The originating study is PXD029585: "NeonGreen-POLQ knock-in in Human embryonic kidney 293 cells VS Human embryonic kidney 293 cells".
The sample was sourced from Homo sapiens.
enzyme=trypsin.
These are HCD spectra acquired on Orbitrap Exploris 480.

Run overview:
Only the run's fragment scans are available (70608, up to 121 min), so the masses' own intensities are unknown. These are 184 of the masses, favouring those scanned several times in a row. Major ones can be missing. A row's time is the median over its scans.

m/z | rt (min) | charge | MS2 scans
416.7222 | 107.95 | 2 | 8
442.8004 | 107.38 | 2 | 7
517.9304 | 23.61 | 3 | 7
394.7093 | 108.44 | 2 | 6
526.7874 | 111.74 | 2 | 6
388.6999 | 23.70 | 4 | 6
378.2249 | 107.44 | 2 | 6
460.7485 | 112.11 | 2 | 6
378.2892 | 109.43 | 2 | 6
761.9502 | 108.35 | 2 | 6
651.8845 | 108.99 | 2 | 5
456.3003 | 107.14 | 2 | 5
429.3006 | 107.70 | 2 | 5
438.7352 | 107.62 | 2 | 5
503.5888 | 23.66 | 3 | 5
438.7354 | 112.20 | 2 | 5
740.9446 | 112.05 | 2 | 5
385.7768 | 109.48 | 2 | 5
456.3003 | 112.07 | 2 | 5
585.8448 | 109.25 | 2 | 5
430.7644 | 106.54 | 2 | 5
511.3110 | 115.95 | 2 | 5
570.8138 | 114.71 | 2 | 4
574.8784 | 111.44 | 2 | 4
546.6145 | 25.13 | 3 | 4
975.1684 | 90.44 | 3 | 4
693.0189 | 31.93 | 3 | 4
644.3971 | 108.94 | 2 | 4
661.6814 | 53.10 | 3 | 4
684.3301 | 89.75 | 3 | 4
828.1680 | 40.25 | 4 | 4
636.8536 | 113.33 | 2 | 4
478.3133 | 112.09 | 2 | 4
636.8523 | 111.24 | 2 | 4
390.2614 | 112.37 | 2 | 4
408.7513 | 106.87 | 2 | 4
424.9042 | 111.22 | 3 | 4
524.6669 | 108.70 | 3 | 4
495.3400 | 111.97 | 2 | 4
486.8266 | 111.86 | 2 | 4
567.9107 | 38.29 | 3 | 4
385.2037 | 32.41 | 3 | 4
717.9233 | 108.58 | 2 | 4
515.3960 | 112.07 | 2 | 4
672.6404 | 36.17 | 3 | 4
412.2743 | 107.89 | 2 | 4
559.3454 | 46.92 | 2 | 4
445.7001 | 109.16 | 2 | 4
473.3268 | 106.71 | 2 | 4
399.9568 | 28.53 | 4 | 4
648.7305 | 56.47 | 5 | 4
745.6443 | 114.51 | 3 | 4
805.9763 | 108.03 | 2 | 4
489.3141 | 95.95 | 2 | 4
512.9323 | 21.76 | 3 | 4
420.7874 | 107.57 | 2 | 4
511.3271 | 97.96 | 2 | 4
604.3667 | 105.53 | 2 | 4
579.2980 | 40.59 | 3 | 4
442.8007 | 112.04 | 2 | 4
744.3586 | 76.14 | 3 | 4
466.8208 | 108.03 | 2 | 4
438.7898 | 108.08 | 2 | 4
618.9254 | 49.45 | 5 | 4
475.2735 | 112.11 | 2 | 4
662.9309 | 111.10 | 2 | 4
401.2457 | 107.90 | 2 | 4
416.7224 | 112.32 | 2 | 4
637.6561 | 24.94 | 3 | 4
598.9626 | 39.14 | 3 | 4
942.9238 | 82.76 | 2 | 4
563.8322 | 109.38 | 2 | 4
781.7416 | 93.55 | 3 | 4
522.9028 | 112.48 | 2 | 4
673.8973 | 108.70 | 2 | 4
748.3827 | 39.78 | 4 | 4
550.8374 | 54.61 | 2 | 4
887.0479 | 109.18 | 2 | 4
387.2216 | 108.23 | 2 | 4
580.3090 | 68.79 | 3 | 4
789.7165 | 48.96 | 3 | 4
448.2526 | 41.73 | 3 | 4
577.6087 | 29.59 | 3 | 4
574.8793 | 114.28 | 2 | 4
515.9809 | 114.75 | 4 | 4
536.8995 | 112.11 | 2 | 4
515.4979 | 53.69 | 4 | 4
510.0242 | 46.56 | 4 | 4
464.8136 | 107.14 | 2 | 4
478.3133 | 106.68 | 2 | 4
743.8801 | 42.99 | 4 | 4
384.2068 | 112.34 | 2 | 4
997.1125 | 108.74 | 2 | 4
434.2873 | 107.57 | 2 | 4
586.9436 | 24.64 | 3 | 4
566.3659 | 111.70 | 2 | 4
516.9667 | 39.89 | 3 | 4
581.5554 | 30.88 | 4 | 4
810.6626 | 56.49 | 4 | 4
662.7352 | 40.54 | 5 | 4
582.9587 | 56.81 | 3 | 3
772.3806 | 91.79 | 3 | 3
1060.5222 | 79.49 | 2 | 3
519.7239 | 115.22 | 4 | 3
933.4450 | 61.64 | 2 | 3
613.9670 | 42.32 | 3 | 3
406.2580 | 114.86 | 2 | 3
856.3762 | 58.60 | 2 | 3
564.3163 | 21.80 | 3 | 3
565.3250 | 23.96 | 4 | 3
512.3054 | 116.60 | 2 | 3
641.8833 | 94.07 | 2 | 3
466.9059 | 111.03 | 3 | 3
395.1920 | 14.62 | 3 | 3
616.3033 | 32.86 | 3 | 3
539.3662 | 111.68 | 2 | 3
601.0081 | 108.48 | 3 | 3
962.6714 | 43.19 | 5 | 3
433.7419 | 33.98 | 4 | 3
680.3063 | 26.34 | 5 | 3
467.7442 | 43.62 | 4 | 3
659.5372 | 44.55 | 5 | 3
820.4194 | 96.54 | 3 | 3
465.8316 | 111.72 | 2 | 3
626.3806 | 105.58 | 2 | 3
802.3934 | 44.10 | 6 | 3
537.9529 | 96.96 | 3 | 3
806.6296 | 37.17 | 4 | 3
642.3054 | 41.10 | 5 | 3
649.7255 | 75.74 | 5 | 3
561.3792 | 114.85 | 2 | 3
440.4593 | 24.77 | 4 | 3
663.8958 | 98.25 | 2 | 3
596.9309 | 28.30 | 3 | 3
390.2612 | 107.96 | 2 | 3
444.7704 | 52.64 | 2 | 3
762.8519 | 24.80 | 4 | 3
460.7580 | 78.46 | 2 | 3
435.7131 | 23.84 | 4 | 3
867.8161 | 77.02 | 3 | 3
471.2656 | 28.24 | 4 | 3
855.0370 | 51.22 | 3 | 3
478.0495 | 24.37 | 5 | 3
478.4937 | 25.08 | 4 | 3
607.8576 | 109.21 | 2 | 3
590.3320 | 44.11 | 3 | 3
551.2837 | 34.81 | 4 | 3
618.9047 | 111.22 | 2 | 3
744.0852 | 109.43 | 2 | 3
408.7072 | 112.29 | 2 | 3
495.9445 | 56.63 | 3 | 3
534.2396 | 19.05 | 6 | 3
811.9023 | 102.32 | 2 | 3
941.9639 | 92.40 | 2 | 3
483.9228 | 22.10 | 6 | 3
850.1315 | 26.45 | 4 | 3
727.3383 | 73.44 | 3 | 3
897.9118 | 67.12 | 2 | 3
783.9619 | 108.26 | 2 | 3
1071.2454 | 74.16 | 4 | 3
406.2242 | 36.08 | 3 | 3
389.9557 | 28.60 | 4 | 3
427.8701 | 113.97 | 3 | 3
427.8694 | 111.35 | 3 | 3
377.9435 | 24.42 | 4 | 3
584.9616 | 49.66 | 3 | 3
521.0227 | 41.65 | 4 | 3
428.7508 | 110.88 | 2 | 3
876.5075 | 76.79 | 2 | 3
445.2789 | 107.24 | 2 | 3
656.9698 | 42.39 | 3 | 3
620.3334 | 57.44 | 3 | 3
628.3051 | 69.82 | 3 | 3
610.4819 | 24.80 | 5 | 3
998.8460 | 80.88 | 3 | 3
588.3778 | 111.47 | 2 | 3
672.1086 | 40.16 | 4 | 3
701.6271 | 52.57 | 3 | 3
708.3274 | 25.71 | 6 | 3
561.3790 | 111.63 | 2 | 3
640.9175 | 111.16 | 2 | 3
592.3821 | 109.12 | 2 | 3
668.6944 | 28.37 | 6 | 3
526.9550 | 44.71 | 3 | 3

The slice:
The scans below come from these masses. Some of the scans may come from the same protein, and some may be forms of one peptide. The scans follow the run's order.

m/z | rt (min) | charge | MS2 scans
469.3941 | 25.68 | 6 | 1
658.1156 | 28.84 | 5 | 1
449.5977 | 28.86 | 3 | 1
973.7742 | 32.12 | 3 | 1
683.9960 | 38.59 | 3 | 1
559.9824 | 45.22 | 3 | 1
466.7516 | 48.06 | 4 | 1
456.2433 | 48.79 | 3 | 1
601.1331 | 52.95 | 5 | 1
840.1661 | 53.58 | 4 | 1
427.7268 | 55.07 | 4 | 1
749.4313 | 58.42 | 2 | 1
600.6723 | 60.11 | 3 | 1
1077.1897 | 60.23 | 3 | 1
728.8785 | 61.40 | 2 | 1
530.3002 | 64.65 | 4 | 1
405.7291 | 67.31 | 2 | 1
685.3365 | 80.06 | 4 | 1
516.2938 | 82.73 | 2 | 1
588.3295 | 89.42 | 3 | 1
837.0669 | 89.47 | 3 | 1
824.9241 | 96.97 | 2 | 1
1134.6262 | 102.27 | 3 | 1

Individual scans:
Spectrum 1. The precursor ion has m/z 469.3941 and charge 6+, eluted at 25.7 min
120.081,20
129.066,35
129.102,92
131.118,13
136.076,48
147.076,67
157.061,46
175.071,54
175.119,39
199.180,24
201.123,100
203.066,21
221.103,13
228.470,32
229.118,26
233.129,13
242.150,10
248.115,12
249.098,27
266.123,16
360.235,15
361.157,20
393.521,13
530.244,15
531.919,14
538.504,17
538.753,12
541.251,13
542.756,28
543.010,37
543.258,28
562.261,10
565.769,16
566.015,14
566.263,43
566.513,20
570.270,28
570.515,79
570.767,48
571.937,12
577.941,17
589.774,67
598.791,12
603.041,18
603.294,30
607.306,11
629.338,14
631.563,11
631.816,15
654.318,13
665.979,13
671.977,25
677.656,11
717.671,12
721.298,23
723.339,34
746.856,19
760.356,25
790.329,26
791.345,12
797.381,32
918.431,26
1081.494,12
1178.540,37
Assignment: none found

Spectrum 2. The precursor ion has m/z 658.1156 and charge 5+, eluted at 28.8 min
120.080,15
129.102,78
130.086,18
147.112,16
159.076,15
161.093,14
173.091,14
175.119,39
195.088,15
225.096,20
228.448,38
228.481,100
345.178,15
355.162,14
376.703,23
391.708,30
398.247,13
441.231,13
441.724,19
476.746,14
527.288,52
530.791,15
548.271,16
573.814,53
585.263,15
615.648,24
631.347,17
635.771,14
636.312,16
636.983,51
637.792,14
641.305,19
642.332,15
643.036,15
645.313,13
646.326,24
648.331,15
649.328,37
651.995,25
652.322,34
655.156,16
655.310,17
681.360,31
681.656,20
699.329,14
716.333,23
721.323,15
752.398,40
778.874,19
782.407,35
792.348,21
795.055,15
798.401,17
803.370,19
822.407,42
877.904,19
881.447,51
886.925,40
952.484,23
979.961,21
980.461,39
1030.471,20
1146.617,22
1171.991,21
Assignment: ARVAEPGAEATSSTGEESGSEHPPAVPMHNKR
Estimated probability: 0.90
Explained peaks:
y1: 175.119
int(AEPG): 355.162
b8(2+): 376.703
y6(2+): 391.708
b4: 398.247
b9(2+): 441.231
b10(2+): 476.746
b5: 527.288
y10(2+): 573.814
y11(2+): 642.332
b7: 681.360
y20(3+): 716.333
b8: 752.398
y6: 782.407
y15(2+): 822.407
b9: 881.447
y16(2+): 886.925
b10: 952.484
y18(2+): 979.961
y18(2+) iso1: 980.461
y19(2+): 1030.471
y10: 1146.617

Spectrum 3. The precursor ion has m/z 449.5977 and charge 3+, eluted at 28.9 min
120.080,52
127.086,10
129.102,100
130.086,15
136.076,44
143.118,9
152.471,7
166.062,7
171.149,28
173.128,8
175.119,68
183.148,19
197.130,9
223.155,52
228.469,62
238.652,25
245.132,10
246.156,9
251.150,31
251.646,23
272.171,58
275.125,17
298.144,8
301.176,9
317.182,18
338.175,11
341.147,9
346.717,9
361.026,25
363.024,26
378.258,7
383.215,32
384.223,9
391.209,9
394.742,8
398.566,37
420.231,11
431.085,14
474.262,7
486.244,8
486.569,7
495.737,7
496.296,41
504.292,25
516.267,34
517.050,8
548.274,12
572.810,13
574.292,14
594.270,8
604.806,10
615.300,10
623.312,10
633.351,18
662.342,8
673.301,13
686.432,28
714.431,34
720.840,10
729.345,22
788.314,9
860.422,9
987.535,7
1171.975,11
Assignment: ARYIPLHLHAR
Estimated probability: 0.99
Explained peaks:
immonium Y: 136.076
y1: 175.119
y2: 246.156
b5(2+): 301.176
y5(2+): 317.182
y3: 383.215
b3: 391.209
y4: 496.296
b4: 504.292
y5: 633.351
a6: 686.432
b6: 714.431

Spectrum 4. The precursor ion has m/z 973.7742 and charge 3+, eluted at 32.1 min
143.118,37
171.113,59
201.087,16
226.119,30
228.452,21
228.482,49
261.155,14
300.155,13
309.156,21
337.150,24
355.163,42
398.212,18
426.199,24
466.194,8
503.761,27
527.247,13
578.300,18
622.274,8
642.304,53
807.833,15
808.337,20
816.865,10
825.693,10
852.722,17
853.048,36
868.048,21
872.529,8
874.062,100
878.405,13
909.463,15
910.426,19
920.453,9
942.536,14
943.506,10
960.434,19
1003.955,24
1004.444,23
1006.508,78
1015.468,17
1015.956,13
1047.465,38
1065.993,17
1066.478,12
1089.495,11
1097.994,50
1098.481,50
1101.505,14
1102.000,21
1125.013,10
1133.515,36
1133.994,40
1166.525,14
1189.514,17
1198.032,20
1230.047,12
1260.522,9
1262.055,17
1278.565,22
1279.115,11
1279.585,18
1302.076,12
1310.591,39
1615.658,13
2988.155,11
Assignment: VAEPGAEATSSTGEESGSEHPPAVPM[Oxidation]HNK
Estimated probability: 0.99
Explained peaks:
a2: 143.118
b2: 171.113
int(AE): 201.087
int(PGA): 226.119
y2: 261.155
b3: 300.155
int(AEPG): 355.163
y3: 398.212
int(PGAEA): 426.199
y9(2+): 503.761
int(PGAEAT): 527.247
y5: 642.304
y15(2+): 816.865
y26(3+): 874.062
y8: 909.463
y18(2+): 960.434
y19(2+): 1003.955
y9: 1006.508
y20-64(2+): 1015.468
y20(2+): 1047.465
y21-64(2+): 1065.993
y21-17(2+): 1089.495
y21(2+): 1097.994
b12: 1101.505
y22-17(2+): 1125.013
y22(2+): 1133.515
y23-17(2+): 1189.514
y23(2+): 1198.032
y25(2+): 1262.055
y26-17(2+): 1302.076
y26(2+): 1310.591

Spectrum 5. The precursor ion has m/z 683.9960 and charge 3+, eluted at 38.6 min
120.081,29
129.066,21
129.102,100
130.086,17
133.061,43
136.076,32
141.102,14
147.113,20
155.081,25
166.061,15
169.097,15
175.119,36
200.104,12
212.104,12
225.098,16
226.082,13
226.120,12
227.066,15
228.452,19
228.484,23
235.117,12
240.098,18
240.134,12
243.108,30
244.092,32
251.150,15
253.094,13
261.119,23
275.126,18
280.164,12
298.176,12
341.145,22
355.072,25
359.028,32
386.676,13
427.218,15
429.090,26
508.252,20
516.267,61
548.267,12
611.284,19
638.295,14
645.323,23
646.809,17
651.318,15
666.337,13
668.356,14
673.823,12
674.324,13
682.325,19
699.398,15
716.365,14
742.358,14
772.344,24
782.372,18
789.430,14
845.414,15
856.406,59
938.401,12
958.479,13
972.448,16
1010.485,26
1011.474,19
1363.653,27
Assignment: HHLQPENPGPGGAAPSLEQN
Estimated probability: 0.99
Explained peaks:
y1: 133.061
int(GAA): 200.104
int(GPG): 212.104
int(AAP): 240.134
y2-18: 243.108
y2-17: 244.092
y2: 261.119
b2: 275.126
int(PSL-18): 280.164
int(PSL): 298.176
int(PEN): 341.145
int(PSLE): 427.218
b4: 516.267
b12(2+): 611.284
b13-17(2+): 638.295
b13(2+): 646.809
b14-17(2+): 673.823
b14-17(2+) iso1: 674.324
b14(2+): 682.325
b6: 742.358
b7: 856.406
b9: 1010.485
b14: 1363.653

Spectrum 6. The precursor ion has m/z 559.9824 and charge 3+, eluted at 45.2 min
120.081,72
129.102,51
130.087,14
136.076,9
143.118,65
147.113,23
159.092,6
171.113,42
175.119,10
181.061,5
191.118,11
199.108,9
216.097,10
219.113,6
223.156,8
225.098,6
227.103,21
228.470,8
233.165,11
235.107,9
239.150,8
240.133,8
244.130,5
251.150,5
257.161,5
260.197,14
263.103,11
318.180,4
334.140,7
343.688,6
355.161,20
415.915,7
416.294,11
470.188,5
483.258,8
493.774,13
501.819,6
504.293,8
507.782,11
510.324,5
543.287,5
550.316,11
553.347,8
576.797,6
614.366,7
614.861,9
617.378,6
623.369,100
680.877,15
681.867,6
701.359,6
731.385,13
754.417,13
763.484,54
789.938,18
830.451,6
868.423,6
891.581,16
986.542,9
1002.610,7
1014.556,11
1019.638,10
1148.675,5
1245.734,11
Assignment: VAFDPEQKPLHGVLK
Estimated probability: 0.99
Explained peaks:
immonium F: 120.081
y1-18: 129.102
y1-17: 130.087
a2: 143.118
y1: 147.113
b2: 171.113
int(AF-28): 191.118
int(PE-28): 199.108
int(AF): 219.113
int(LH-28): 223.156
int(PE): 227.103
int(FD-28): 235.107
int(LH): 251.150
int(QK): 257.161
y2: 260.197
int(FD): 263.103
b3: 318.180
int(AFD): 334.140
int(PEQ): 355.161
int(DPEQ): 470.188
int(PEQK): 483.258
int(PLHGV): 504.293
y9(2+): 510.324
y5: 553.347
y11-18(2+): 614.366
y11-17(2+): 614.861
int(PLHGVL): 617.378
y11(2+): 623.369
y12(2+): 680.877
b13-17(2+): 701.359
y13(2+): 754.417
y7: 763.484
y14(2+): 789.938
y8: 891.581
y9-17: 1002.610
y9: 1019.638
y10: 1148.675
y11: 1245.734

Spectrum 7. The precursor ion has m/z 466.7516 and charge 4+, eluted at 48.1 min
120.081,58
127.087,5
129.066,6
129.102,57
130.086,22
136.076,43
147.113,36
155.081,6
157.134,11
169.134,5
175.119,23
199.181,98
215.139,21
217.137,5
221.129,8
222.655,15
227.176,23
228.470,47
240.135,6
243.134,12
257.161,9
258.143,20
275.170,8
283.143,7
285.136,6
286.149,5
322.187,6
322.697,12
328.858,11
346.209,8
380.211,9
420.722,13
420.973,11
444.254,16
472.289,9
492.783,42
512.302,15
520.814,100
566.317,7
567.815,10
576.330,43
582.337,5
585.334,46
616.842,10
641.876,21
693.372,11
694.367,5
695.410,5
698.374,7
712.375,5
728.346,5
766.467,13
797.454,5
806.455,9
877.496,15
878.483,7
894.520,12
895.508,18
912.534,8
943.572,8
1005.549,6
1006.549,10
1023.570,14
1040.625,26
Assignment: ALHFYTFPKDAELRR
Estimated probability: 0.99
Explained peaks:
immonium F: 120.081
immonium Y: 136.076
a2: 157.134
y1: 175.119
y3(2+): 222.655
b3: 322.187
y5(2+): 322.697
y8(3+): 328.858
y6(2+): 380.211
y13(4+): 420.722
y13(4+) iso1: 420.973
y7(2+): 444.254
y8(2+): 492.783
y9(2+): 566.317
y10(2+): 616.842
y11(2+): 698.374

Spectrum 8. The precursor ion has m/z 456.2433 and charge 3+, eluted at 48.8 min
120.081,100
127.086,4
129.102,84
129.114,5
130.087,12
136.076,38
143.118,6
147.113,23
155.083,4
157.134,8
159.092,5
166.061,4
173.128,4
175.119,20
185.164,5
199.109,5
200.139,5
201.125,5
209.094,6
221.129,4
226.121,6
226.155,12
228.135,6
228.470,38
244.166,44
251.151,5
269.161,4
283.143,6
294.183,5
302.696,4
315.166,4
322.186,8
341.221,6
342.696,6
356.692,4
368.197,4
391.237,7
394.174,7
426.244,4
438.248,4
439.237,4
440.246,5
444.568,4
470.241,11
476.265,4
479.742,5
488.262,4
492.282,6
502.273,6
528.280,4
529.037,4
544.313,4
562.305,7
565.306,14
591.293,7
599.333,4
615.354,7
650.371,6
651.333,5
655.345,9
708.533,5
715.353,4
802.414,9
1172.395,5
Assignment: DKALHFYTFPK
Estimated probability: 0.99
Explained peaks:
immonium F: 120.081
y1-18: 129.102
y1-17: 130.087
immonium Y: 136.076
y1: 147.113
int(KA): 200.139
b2-18: 226.121
y2-18: 226.155
y2: 244.166
int(LH): 251.151
b3: 315.166
int(ALH): 322.186
b6(2+): 356.692
y3: 391.237
y7(2+): 470.241
b8-18(2+): 479.742
y4: 492.282
y9(2+): 562.305
b5: 565.306
y5: 655.345
y6: 802.414

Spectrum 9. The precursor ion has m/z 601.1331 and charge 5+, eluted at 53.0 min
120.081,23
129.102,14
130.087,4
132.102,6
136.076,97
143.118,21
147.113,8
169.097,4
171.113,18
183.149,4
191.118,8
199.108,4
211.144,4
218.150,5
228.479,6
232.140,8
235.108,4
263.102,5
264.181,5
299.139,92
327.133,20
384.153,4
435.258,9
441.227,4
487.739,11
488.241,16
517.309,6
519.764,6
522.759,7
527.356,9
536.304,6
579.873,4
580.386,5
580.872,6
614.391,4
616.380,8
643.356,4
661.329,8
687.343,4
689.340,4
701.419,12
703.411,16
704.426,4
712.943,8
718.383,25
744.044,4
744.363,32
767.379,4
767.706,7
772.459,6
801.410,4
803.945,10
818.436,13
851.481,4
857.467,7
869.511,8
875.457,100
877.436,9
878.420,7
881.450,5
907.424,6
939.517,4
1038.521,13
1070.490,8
Assignment: VAFDPEQKPLHGVLKTPTSSPASSPLVAK
Estimated probability: 0.90
Explained peaks:
immonium F: 120.081
y1-18: 129.102
y1-17: 130.087
a2: 143.118
y1: 147.113
b2: 171.113
y2: 218.150
y5(2+): 264.181
y9(2+): 435.258
y5: 527.356
y6: 614.391
y7: 701.419
y8: 772.459
y9: 869.511
y10-17: 939.517

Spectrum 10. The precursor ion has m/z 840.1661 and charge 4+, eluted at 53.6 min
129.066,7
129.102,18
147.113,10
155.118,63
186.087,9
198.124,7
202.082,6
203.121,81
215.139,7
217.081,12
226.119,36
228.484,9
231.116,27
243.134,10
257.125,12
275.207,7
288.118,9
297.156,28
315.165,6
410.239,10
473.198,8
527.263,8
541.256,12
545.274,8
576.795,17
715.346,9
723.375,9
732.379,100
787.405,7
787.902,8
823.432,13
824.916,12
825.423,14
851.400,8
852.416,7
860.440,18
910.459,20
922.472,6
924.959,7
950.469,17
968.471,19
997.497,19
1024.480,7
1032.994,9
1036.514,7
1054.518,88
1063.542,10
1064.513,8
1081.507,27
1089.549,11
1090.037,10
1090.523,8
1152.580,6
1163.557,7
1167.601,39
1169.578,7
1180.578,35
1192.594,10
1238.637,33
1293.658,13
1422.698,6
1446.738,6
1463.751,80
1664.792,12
Assignment: VMSNLVEHNGVLESEAGQPQALGSSGTCSSLKK
Estimated probability: 0.99
Explained peaks:
int(AG): 129.066
y1-18: 129.102
y1: 147.113
int(GQ): 186.087
int(QP-28): 198.124
int(SN): 202.082
a2: 203.121
int(LE-28): 215.139
int(ES): 217.081
int(QP): 226.119
b2: 231.116
int(LE): 243.134
int(AGQ): 257.125
y2: 275.207
int(SEA): 288.118
int(PQA): 297.156
int(SNL): 315.165
int(PQAL): 410.239
b5-18: 527.263
b10(2+): 541.256
b5: 545.274
y15-18(2+): 723.375
y15(2+): 732.379
y16-18(2+): 787.405
y16-17(2+): 787.902
y8: 823.432
y17(2+): 824.916
y17(2+) iso1: 825.423
y18(2+): 860.440
y19(2+): 924.959
y20(2+): 968.471
y10: 997.497
b9: 1024.480
y21(2+): 1032.994
y11-18: 1036.514
y11: 1054.518
b10: 1081.507
a11: 1152.580
b11-17: 1163.557
y12: 1167.601
b11: 1180.578
y13: 1238.637
b12: 1293.658
b13: 1422.698
y15: 1463.751

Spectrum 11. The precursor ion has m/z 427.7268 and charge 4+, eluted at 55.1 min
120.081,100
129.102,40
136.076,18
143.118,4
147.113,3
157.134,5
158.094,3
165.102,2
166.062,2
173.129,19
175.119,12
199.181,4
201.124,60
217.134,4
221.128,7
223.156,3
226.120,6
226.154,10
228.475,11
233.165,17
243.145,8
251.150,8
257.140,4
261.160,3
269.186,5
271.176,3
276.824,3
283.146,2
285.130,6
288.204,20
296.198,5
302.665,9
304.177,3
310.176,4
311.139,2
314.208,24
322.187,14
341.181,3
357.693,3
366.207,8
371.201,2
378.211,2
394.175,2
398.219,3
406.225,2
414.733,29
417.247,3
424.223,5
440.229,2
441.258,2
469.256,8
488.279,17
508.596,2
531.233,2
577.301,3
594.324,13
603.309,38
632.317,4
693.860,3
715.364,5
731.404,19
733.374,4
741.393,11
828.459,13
Against scan 7, this peptide measures about 156.10 Da lighter. The peaks in common include scan 7's b3 and y1. Shifted by that mass, divided by the ion's charge: that scan's y7(2+) to 366.207 (y6(2+) here), y8(2+) to 414.733 (y7(2+) here), y8(3+) to 276.824 (y7(3+) here).
Assignment: ALHFYTFPKDAELR
Estimated probability: 0.99
Explained peaks:
immonium F: 120.081
immonium Y: 136.076
a2: 157.134
y1-17: 158.094
y1: 175.119
int(LH-28): 223.156
int(PK): 226.154
int(LH): 251.150
y2-17: 271.176
y7(3+): 276.824
int(FY-28): 283.146
y2: 288.204
b3-18: 304.177
int(FY): 311.139
b3: 322.187
int(PKD): 341.181
y6-17(2+): 357.693
y6(2+): 366.207
int(LHF): 398.219
y7-17(2+): 406.225
y7(2+): 414.733
y3: 417.247
a4: 441.258
b4: 469.256
y4: 488.279
y12(3+): 508.596
y5: 603.309
b5: 632.317
y11(2+): 693.860
b6-18: 715.364
y6: 731.404
b6: 733.374
y7: 828.459

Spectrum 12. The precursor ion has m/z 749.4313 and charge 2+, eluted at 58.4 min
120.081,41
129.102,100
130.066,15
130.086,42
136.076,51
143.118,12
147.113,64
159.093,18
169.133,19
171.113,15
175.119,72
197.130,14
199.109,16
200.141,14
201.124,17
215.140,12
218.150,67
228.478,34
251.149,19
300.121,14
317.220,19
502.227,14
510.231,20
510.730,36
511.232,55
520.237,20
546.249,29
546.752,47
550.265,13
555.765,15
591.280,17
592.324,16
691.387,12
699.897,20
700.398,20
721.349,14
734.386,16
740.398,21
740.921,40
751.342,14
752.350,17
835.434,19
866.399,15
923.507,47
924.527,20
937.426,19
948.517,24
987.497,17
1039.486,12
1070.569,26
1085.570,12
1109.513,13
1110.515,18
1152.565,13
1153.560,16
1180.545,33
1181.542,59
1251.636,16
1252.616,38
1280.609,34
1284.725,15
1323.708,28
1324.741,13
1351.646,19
Assignment: VPTIFPLRGVNER
Estimated probability: 0.90
Explained peaks:
immonium F: 120.081
a2: 169.133
y1: 175.119
b2: 197.130
y10-17(2+): 592.324
y12-17(2+): 691.387
y12(2+): 699.897
y12(2+) iso1: 700.398
precursor-17(2+): 740.921
y8-17: 923.507
y9-17: 1070.569
y11-17: 1284.725

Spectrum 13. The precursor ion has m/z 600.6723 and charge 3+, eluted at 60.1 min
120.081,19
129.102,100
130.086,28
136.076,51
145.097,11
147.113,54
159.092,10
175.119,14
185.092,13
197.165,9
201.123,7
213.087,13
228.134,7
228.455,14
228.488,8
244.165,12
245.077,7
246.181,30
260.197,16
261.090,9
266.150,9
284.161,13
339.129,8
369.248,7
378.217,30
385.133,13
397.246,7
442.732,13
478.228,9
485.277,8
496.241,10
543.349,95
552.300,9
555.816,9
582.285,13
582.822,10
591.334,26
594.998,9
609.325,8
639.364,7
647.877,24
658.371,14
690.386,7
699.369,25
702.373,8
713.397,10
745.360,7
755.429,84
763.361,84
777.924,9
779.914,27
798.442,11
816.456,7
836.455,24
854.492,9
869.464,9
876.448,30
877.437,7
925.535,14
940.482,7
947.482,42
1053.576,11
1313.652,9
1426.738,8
Assignment: KLNEQRDILALMEVK
Estimated probability: 0.99
Explained peaks:
y1-18: 129.102
y1-17: 130.086
y1: 147.113
y2: 246.181
b7(2+): 442.732
b4: 485.277
b9(2+): 555.816
b10-17(2+): 582.822
b10(2+): 591.334
precursor-17(3+): 594.998
b11-17(2+): 639.364
b11(2+): 647.877
y11(2+): 658.371
y6: 690.386
b12(2+): 713.397
b13(2+): 777.924
y13(2+): 779.914
y14(2+): 836.455

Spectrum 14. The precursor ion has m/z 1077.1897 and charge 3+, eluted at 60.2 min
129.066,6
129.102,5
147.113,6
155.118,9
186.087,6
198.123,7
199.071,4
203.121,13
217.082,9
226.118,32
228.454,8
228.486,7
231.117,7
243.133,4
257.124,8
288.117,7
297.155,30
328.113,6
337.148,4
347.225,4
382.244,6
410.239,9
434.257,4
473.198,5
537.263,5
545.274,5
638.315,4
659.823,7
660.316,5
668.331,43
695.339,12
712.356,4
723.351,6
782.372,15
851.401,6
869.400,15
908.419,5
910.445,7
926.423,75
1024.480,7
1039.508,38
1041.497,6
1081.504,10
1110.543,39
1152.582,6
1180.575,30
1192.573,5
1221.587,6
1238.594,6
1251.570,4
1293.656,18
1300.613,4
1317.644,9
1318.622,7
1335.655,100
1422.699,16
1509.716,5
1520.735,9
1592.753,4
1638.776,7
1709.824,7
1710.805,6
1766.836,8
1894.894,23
Compared with scan 10, the neutral mass is about 128.09 Da lighter. Recurring here: scan 10's b2, b5, b9, b10, b11, b12, b13 and y1. Moved by the same mass: scan 10's y8 to 695.339 (y7 here), y10 to 869.400 (y9 here), y11 to 926.423 (y10 here), y12 to 1039.508 (y11 here), y13 to 1110.543 (y12 here).
Assignment: VMSNLVEHNGVLESEAGQPQALGSSGTCSSLK
Estimated probability: 0.99
Explained peaks:
int(AG): 129.066
y1-18: 129.102
y1: 147.113
int(GQ): 186.087
int(QP-28): 198.123
int(ES-18): 199.071
a2: 203.121
int(ES): 217.082
int(QP): 226.118
b2: 231.117
int(LE): 243.133
int(AGQ): 257.124
int(SEA): 288.117
int(PQA): 297.155
y3: 347.225
int(PQAL): 410.239
y4: 434.257
y5: 537.263
b5: 545.274
y6: 638.315
y14-17(2+): 659.823
y14(2+): 668.331
y7: 695.339
y15-18(2+): 723.351
y8: 782.372
y9-18: 851.401
y9: 869.400
y10-18: 908.419
b8: 910.445
y10: 926.423
b9: 1024.480
y11: 1039.508
b10: 1081.504
y12: 1110.543
a11: 1152.582
b11: 1180.575
y13-17: 1221.587
y13: 1238.594
b12: 1293.656
y14-18: 1317.644
y14-17: 1318.622
y14: 1335.655
b13: 1422.699
b14: 1509.716
y16: 1520.735
b15: 1638.776
b16: 1709.824
b17: 1766.836
b18: 1894.894

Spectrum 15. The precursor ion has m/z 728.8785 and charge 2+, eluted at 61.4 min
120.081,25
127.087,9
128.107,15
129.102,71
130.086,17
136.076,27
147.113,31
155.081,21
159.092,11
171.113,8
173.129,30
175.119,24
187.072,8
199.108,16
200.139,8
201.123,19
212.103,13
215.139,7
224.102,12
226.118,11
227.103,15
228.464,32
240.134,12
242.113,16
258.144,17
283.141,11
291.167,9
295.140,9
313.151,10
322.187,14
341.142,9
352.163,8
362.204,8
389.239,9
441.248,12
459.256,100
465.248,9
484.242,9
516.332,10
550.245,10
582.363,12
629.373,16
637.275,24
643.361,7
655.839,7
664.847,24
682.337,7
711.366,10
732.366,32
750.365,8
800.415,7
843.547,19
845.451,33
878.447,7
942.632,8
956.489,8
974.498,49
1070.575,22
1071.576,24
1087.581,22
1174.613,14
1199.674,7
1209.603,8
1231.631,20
Assignment: AGPGSLELCGLPSQK
Estimated probability: 0.99
Explained peaks:
int(GP-28): 127.087
y1-18: 129.102
y1-17: 130.086
y1: 147.113
int(GP): 155.081
int(GL): 171.113
int(SL-28): 173.129
int(SL): 201.123
int(GPG): 212.103
int(PGS-18): 224.102
b3: 226.118
int(PGS): 242.113
y2-17: 258.144
b4: 283.141
int(PSQ-18): 295.140
int(PSQ): 313.151
b5-18: 352.163
y3: 362.204
y4-18: 441.248
y4: 459.256
b6-18: 465.248
int(PGSLE): 484.242
y13-18(2+): 655.839
y13(2+): 664.847
y7: 732.366
y8: 845.451
y9-18: 956.489
y9: 974.498
y10: 1087.581
y11: 1174.613
y12: 1231.631

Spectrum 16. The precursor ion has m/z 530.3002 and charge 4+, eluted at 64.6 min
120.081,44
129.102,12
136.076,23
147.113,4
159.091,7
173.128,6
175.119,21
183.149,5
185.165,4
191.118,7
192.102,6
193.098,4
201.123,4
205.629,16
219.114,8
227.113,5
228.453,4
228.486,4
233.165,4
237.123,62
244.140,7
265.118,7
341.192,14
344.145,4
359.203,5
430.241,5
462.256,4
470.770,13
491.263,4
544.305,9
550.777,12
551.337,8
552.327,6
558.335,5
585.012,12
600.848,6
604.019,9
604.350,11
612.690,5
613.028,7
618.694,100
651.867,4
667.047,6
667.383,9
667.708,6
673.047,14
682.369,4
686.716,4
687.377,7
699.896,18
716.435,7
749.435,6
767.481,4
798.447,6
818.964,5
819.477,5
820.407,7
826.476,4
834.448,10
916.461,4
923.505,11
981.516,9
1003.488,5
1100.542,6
Assignment: TYTVRVPTIFPLRGVNER
Estimated probability: 0.99
Explained peaks:
immonium F: 120.081
immonium Y: 136.076
int(TV-28): 173.128
y1: 175.119
int(TV): 201.123
a2: 237.123
y6(3+): 244.140
b2: 265.118
y8-17(2+): 462.256
y8(2+): 470.770
y9(2+): 544.305
y15(3+): 585.012
y10(2+): 600.848
y16(3+): 618.694
y17(3+): 673.047
y12(2+): 699.896
y13(2+): 749.435
y14-17(2+): 818.964
y8-17: 923.505
Probable second peptide in the scan: SRPPLQDDLLFFEKAPSR/4 at m/z 529.78, with b3 341.192, y3 359.203, y4 430.241, y5 558.335, y6 687.377, y7 834.448, y8 981.516

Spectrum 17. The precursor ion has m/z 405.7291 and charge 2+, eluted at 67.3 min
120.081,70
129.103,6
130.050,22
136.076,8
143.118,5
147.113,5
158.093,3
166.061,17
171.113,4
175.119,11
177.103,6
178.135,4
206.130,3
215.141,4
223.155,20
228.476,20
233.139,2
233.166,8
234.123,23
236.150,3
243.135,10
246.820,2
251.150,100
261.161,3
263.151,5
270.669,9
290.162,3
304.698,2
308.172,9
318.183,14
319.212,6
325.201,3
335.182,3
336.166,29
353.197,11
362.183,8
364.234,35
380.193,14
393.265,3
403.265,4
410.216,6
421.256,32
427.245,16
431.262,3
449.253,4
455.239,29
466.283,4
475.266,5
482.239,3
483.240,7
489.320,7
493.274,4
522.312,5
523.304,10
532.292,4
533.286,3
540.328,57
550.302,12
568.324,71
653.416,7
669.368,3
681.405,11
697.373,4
Assignment: LHLEGNK
Estimated probability: 0.75
Other candidates: something else (prob. 0.25)
Explained peaks:
y1-18: 129.103
y1: 147.113
a2: 223.155
b2-18: 233.139
b2: 251.150
y2: 261.161
y3: 318.183
int(HLE-18): 362.183
b3: 364.234
int(HLE): 380.193
b4-18: 475.266
b4: 493.274
b5-18: 532.292
b5: 550.302
y6: 697.373

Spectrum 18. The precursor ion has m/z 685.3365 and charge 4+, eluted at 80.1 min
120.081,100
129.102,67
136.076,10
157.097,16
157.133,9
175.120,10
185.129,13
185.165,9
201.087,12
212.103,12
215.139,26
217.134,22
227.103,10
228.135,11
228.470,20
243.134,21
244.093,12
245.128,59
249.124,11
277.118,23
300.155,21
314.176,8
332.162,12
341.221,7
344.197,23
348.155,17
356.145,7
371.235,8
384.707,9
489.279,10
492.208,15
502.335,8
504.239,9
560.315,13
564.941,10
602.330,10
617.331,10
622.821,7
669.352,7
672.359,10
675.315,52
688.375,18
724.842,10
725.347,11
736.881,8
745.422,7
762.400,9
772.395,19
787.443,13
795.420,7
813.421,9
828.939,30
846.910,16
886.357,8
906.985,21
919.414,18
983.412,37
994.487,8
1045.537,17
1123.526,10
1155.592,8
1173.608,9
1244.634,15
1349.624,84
Assignment: GVFEAIVDQSPFVPEETMEEQKTK
Estimated probability: 0.90
Explained peaks:
immonium F: 120.081
a2: 129.102
b2: 157.097
y8(3+): 332.162
int(PFV): 344.197
int(FEA): 348.155
int(PEE): 356.145
b5: 504.239
y14(3+): 564.941
b6: 617.331
y11(2+): 675.315
y12(2+): 724.842
y12(2+) iso1: 725.347
y6: 762.400
b8-18: 813.421
y14(2+): 846.910
y8: 994.487
y9: 1123.526
y11: 1349.624

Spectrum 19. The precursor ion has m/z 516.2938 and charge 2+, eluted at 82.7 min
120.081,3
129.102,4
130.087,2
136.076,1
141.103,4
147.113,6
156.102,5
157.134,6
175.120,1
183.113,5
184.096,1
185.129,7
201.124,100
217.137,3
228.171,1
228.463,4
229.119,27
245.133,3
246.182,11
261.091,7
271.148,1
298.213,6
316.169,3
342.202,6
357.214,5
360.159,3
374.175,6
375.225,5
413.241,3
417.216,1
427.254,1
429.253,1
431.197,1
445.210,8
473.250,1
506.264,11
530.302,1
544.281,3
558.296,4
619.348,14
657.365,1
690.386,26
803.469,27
Against scan 13, the neutral mass is about 768.42 Da lighter. Shared peaks include scan 13's y1, y2 and y6.
Assignment: DILALMEVK
Estimated probability: 0.99
Explained peaks:
y1-18: 129.102
y1-17: 130.087
y1: 147.113
int(LA-28): 157.134
int(LA): 185.129
a2: 201.124
int(LM-28): 217.137
y2-18: 228.171
b2: 229.119
int(LM): 245.133
y2: 246.182
int(ME): 261.091
int(ILA): 298.213
int(ALM): 316.169
b3: 342.202
y3-18: 357.214
int(MEV): 360.159
int(LME): 374.175
y3: 375.225
b4: 413.241
int(LALM): 429.253
int(ALME): 445.210
y4: 506.264
y5: 619.348
b6: 657.365
y6: 690.386
y7: 803.469

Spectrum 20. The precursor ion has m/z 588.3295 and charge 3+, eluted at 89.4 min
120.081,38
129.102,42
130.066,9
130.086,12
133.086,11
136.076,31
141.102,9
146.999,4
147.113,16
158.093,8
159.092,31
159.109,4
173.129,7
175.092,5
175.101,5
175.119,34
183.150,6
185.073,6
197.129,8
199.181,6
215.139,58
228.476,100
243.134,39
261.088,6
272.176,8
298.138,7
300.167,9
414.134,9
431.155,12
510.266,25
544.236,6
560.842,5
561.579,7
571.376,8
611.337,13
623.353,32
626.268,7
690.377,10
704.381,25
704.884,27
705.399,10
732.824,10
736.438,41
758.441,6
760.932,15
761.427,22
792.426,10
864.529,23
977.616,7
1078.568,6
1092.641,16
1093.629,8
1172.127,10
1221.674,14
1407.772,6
Assignment: LEIWEDLKIISFTR
Estimated probability: 0.99
Explained peaks:
immonium F: 120.081
y1-17: 158.093
immonium W: 159.092
y1: 175.119
a2: 215.139
b2: 243.134
int(WED): 431.155
y4: 510.266
y10(2+): 611.337
y5: 623.353
y11(2+): 704.381
y11(2+) iso1: 704.884
y6: 736.438
y12(2+): 760.932
y12(2+) iso1: 761.427
y7: 864.529
y8: 977.616
y9: 1092.641
y10: 1221.674
y11: 1407.772

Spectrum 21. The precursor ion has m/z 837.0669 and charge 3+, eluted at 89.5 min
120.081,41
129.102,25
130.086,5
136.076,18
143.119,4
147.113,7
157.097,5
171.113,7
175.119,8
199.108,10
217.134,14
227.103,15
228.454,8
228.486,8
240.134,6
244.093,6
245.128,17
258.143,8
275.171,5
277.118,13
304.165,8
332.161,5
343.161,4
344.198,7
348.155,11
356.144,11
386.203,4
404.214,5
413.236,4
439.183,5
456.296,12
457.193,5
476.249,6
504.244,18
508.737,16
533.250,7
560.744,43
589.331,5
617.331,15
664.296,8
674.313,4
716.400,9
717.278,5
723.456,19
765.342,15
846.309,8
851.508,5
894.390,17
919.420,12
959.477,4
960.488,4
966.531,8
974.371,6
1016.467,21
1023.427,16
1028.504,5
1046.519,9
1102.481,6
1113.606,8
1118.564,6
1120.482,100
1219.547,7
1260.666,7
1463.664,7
Compared with scan 18, the neutral mass is about 229.14 Da lighter. The peaks in common include that scan's b2, b5 and b6. Moved by the same mass, divided by the ion's charge: that scan's y6 to 533.250 (y4 here), y8 to 765.342 (y6 here), y9 to 894.390 (y7 here), y11 to 1120.482 (y9 here), y11(2+) to 560.744 (y9(2+) here).
Assignment: GVFEAIVDQSPFVPEETMEEQK
Estimated probability: 0.99
Explained peaks:
immonium F: 120.081
a2: 129.102
y1-17: 130.086
y1: 147.113
b2: 157.097
int(PE-28): 199.108
int(PF-28): 217.134
int(PE): 227.103
int(DQ): 244.093
int(PF): 245.128
y2-17: 258.143
y2: 275.171
int(FE): 277.118
b3: 304.165
int(SPF): 332.161
int(VDQ): 343.161
int(PFV): 344.198
int(FEA): 348.155
int(PEE): 356.144
y3-18: 386.203
y3: 404.214
int(EAIV): 413.236
y7-17(2+): 439.183
int(PEET): 457.193
a5: 476.249
b5: 504.244
y4: 533.250
y9(2+): 560.744
a6: 589.331
b6: 617.331
y5: 664.296
b7: 716.400
int(PEETME): 717.278
y6: 765.342
y7: 894.390
b9: 959.477
b9 iso1: 960.488
y8: 1023.427
b10-18: 1028.504
b10: 1046.519
y9-18: 1102.481
y9: 1120.482
y10: 1219.547
y12: 1463.664

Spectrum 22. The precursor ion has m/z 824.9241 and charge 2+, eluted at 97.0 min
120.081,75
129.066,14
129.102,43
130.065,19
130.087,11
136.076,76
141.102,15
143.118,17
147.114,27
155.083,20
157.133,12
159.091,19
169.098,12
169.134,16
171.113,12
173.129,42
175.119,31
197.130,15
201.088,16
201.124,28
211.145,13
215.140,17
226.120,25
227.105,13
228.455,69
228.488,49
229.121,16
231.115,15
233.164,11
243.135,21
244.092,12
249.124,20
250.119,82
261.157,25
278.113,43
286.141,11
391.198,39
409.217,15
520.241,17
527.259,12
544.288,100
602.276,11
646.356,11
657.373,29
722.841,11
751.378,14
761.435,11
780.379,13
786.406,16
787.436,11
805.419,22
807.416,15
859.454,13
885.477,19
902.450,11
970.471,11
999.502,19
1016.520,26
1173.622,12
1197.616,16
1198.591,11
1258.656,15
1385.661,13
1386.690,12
Assignment: NYLELMVELPWNK
Estimated probability: 0.99
Explained peaks:
y1-18: 129.102
y1-17: 130.087
immonium Y: 136.076
y1: 147.114
immonium W: 159.091
a2: 250.119
y2: 261.157
b2: 278.113
b3: 391.198
b4: 520.241
y4-17: 527.259
y4: 544.288
y5: 657.373
y6: 786.406
y7: 885.477
y8-17: 999.502
y8: 1016.520
y10: 1258.656

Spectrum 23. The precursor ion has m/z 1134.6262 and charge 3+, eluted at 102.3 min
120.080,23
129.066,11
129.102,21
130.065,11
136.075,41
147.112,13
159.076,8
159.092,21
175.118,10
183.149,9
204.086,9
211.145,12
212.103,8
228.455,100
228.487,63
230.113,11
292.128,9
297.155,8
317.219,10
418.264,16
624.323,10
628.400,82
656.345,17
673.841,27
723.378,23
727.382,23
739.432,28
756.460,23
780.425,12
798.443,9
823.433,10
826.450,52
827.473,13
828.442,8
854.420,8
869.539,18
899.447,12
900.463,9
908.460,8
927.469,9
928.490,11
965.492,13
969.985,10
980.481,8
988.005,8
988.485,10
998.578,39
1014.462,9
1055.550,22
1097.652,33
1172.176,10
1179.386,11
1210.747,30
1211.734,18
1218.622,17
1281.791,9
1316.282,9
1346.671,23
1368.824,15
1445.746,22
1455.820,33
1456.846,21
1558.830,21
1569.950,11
Assignment: SRNAQVAVTQYQVLSSTLSSALVELQPITGIK
Estimated probability: 0.99
Explained peaks:
y1-18: 129.102
immonium Y: 136.075
y1: 147.112
int(SA): 159.076
int(PI-28): 183.149
int(PI): 211.145
int(TQ-18): 212.103
int(TQ): 230.113
int(QY): 292.128
y3: 317.219
y4: 418.264
y6: 628.400
b6: 656.345
b12(2+): 673.841
b13(2+): 723.378
b7: 727.382
y7-17: 739.432
y7: 756.460
b15(2+): 823.433
b8: 826.450
y8: 869.539
b17-18(2+): 908.460
b18-17(2+): 965.492
y9: 998.578
b10: 1055.550
y10: 1097.652
y11: 1210.747
b11: 1218.622
y12: 1281.791
b12: 1346.671
y13: 1368.824
b13: 1445.746
y14: 1455.820
b14: 1558.830

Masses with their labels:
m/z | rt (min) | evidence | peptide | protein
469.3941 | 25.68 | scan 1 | unlabelled | -
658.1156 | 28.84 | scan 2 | ARVAEPGAEATSSTGEESGSEHPPAVPMHNKR | RRP1B
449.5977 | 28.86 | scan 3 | ARYIPLHLHAR | RPUSD4
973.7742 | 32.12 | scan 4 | VAEPGAEATSSTGEESGSEHPPAVPM[Oxidation]HNK | RRP1B
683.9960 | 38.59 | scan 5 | HHLQPENPGPGGAAPSLEQN | RRP1B
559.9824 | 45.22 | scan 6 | VAFDPEQKPLHGVLK | RRP1B
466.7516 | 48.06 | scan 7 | ALHFYTFPKDAELRR | THAP11
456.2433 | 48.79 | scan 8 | DKALHFYTFPK | THAP11
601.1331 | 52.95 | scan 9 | VAFDPEQKPLHGVLKTPTSSPASSPLVAK | RRP1B
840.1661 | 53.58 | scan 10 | VMSNLVEHNGVLESEAGQPQALGSSGTCSSLKK | RRP1B
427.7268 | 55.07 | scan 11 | ALHFYTFPKDAELR | THAP11
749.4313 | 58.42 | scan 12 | VPTIFPLRGVNER | THAP11
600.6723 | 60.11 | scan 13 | KLNEQRDILALMEVK | THAP11
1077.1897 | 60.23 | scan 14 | VMSNLVEHNGVLESEAGQPQALGSSGTCSSLK | RRP1B
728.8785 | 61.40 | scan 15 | AGPGSLELCGLPSQK | RRP1B
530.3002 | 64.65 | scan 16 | TYTVRVPTIFPLRGVNER | THAP11
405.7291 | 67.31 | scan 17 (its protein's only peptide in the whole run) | LHLEGNK (uncertain) | LRG1, if the peptide is right (rests on one peptide)
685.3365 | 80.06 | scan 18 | GVFEAIVDQSPFVPEETMEEQKTK | RRP1B
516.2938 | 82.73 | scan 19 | DILALMEVK | THAP11
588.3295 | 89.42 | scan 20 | LEIWEDLKIISFTR | PEX3
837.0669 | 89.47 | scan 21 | GVFEAIVDQSPFVPEETMEEQK | RRP1B
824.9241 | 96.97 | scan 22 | NYLELMVELPWNK | LONP2
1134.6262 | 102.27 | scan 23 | SRNAQVAVTQYQVLSSTLSSALVELQPITGIK | RPUSD4

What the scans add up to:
- Scans 2, 4, 5, 6, 9, 10, 14, 15, 18 and 21: 10 peptides of Ribosomal RNA processing protein 1 homolog B (RRP1B, Q14684). These scans cover residues 215-238, 407-426, 441-472, 575-589, 601-633 and 713-741 of its 758 residues.
- Scans 3 and 23: 2 peptides of Pseudouridylate synthase RPUSD4, mitochondrial (RPUSD4, Q96CM3). These scans cover residues 237-268 and 315-325 of its 377 residues.
- Scans 7, 8, 11, 12, 13, 16 and 19: 7 peptides of THAP domain-containing protein 11 (THAP11, Q96EK4). These scans cover residues 18-34, 71-88 and 260-274 of its 314 residues.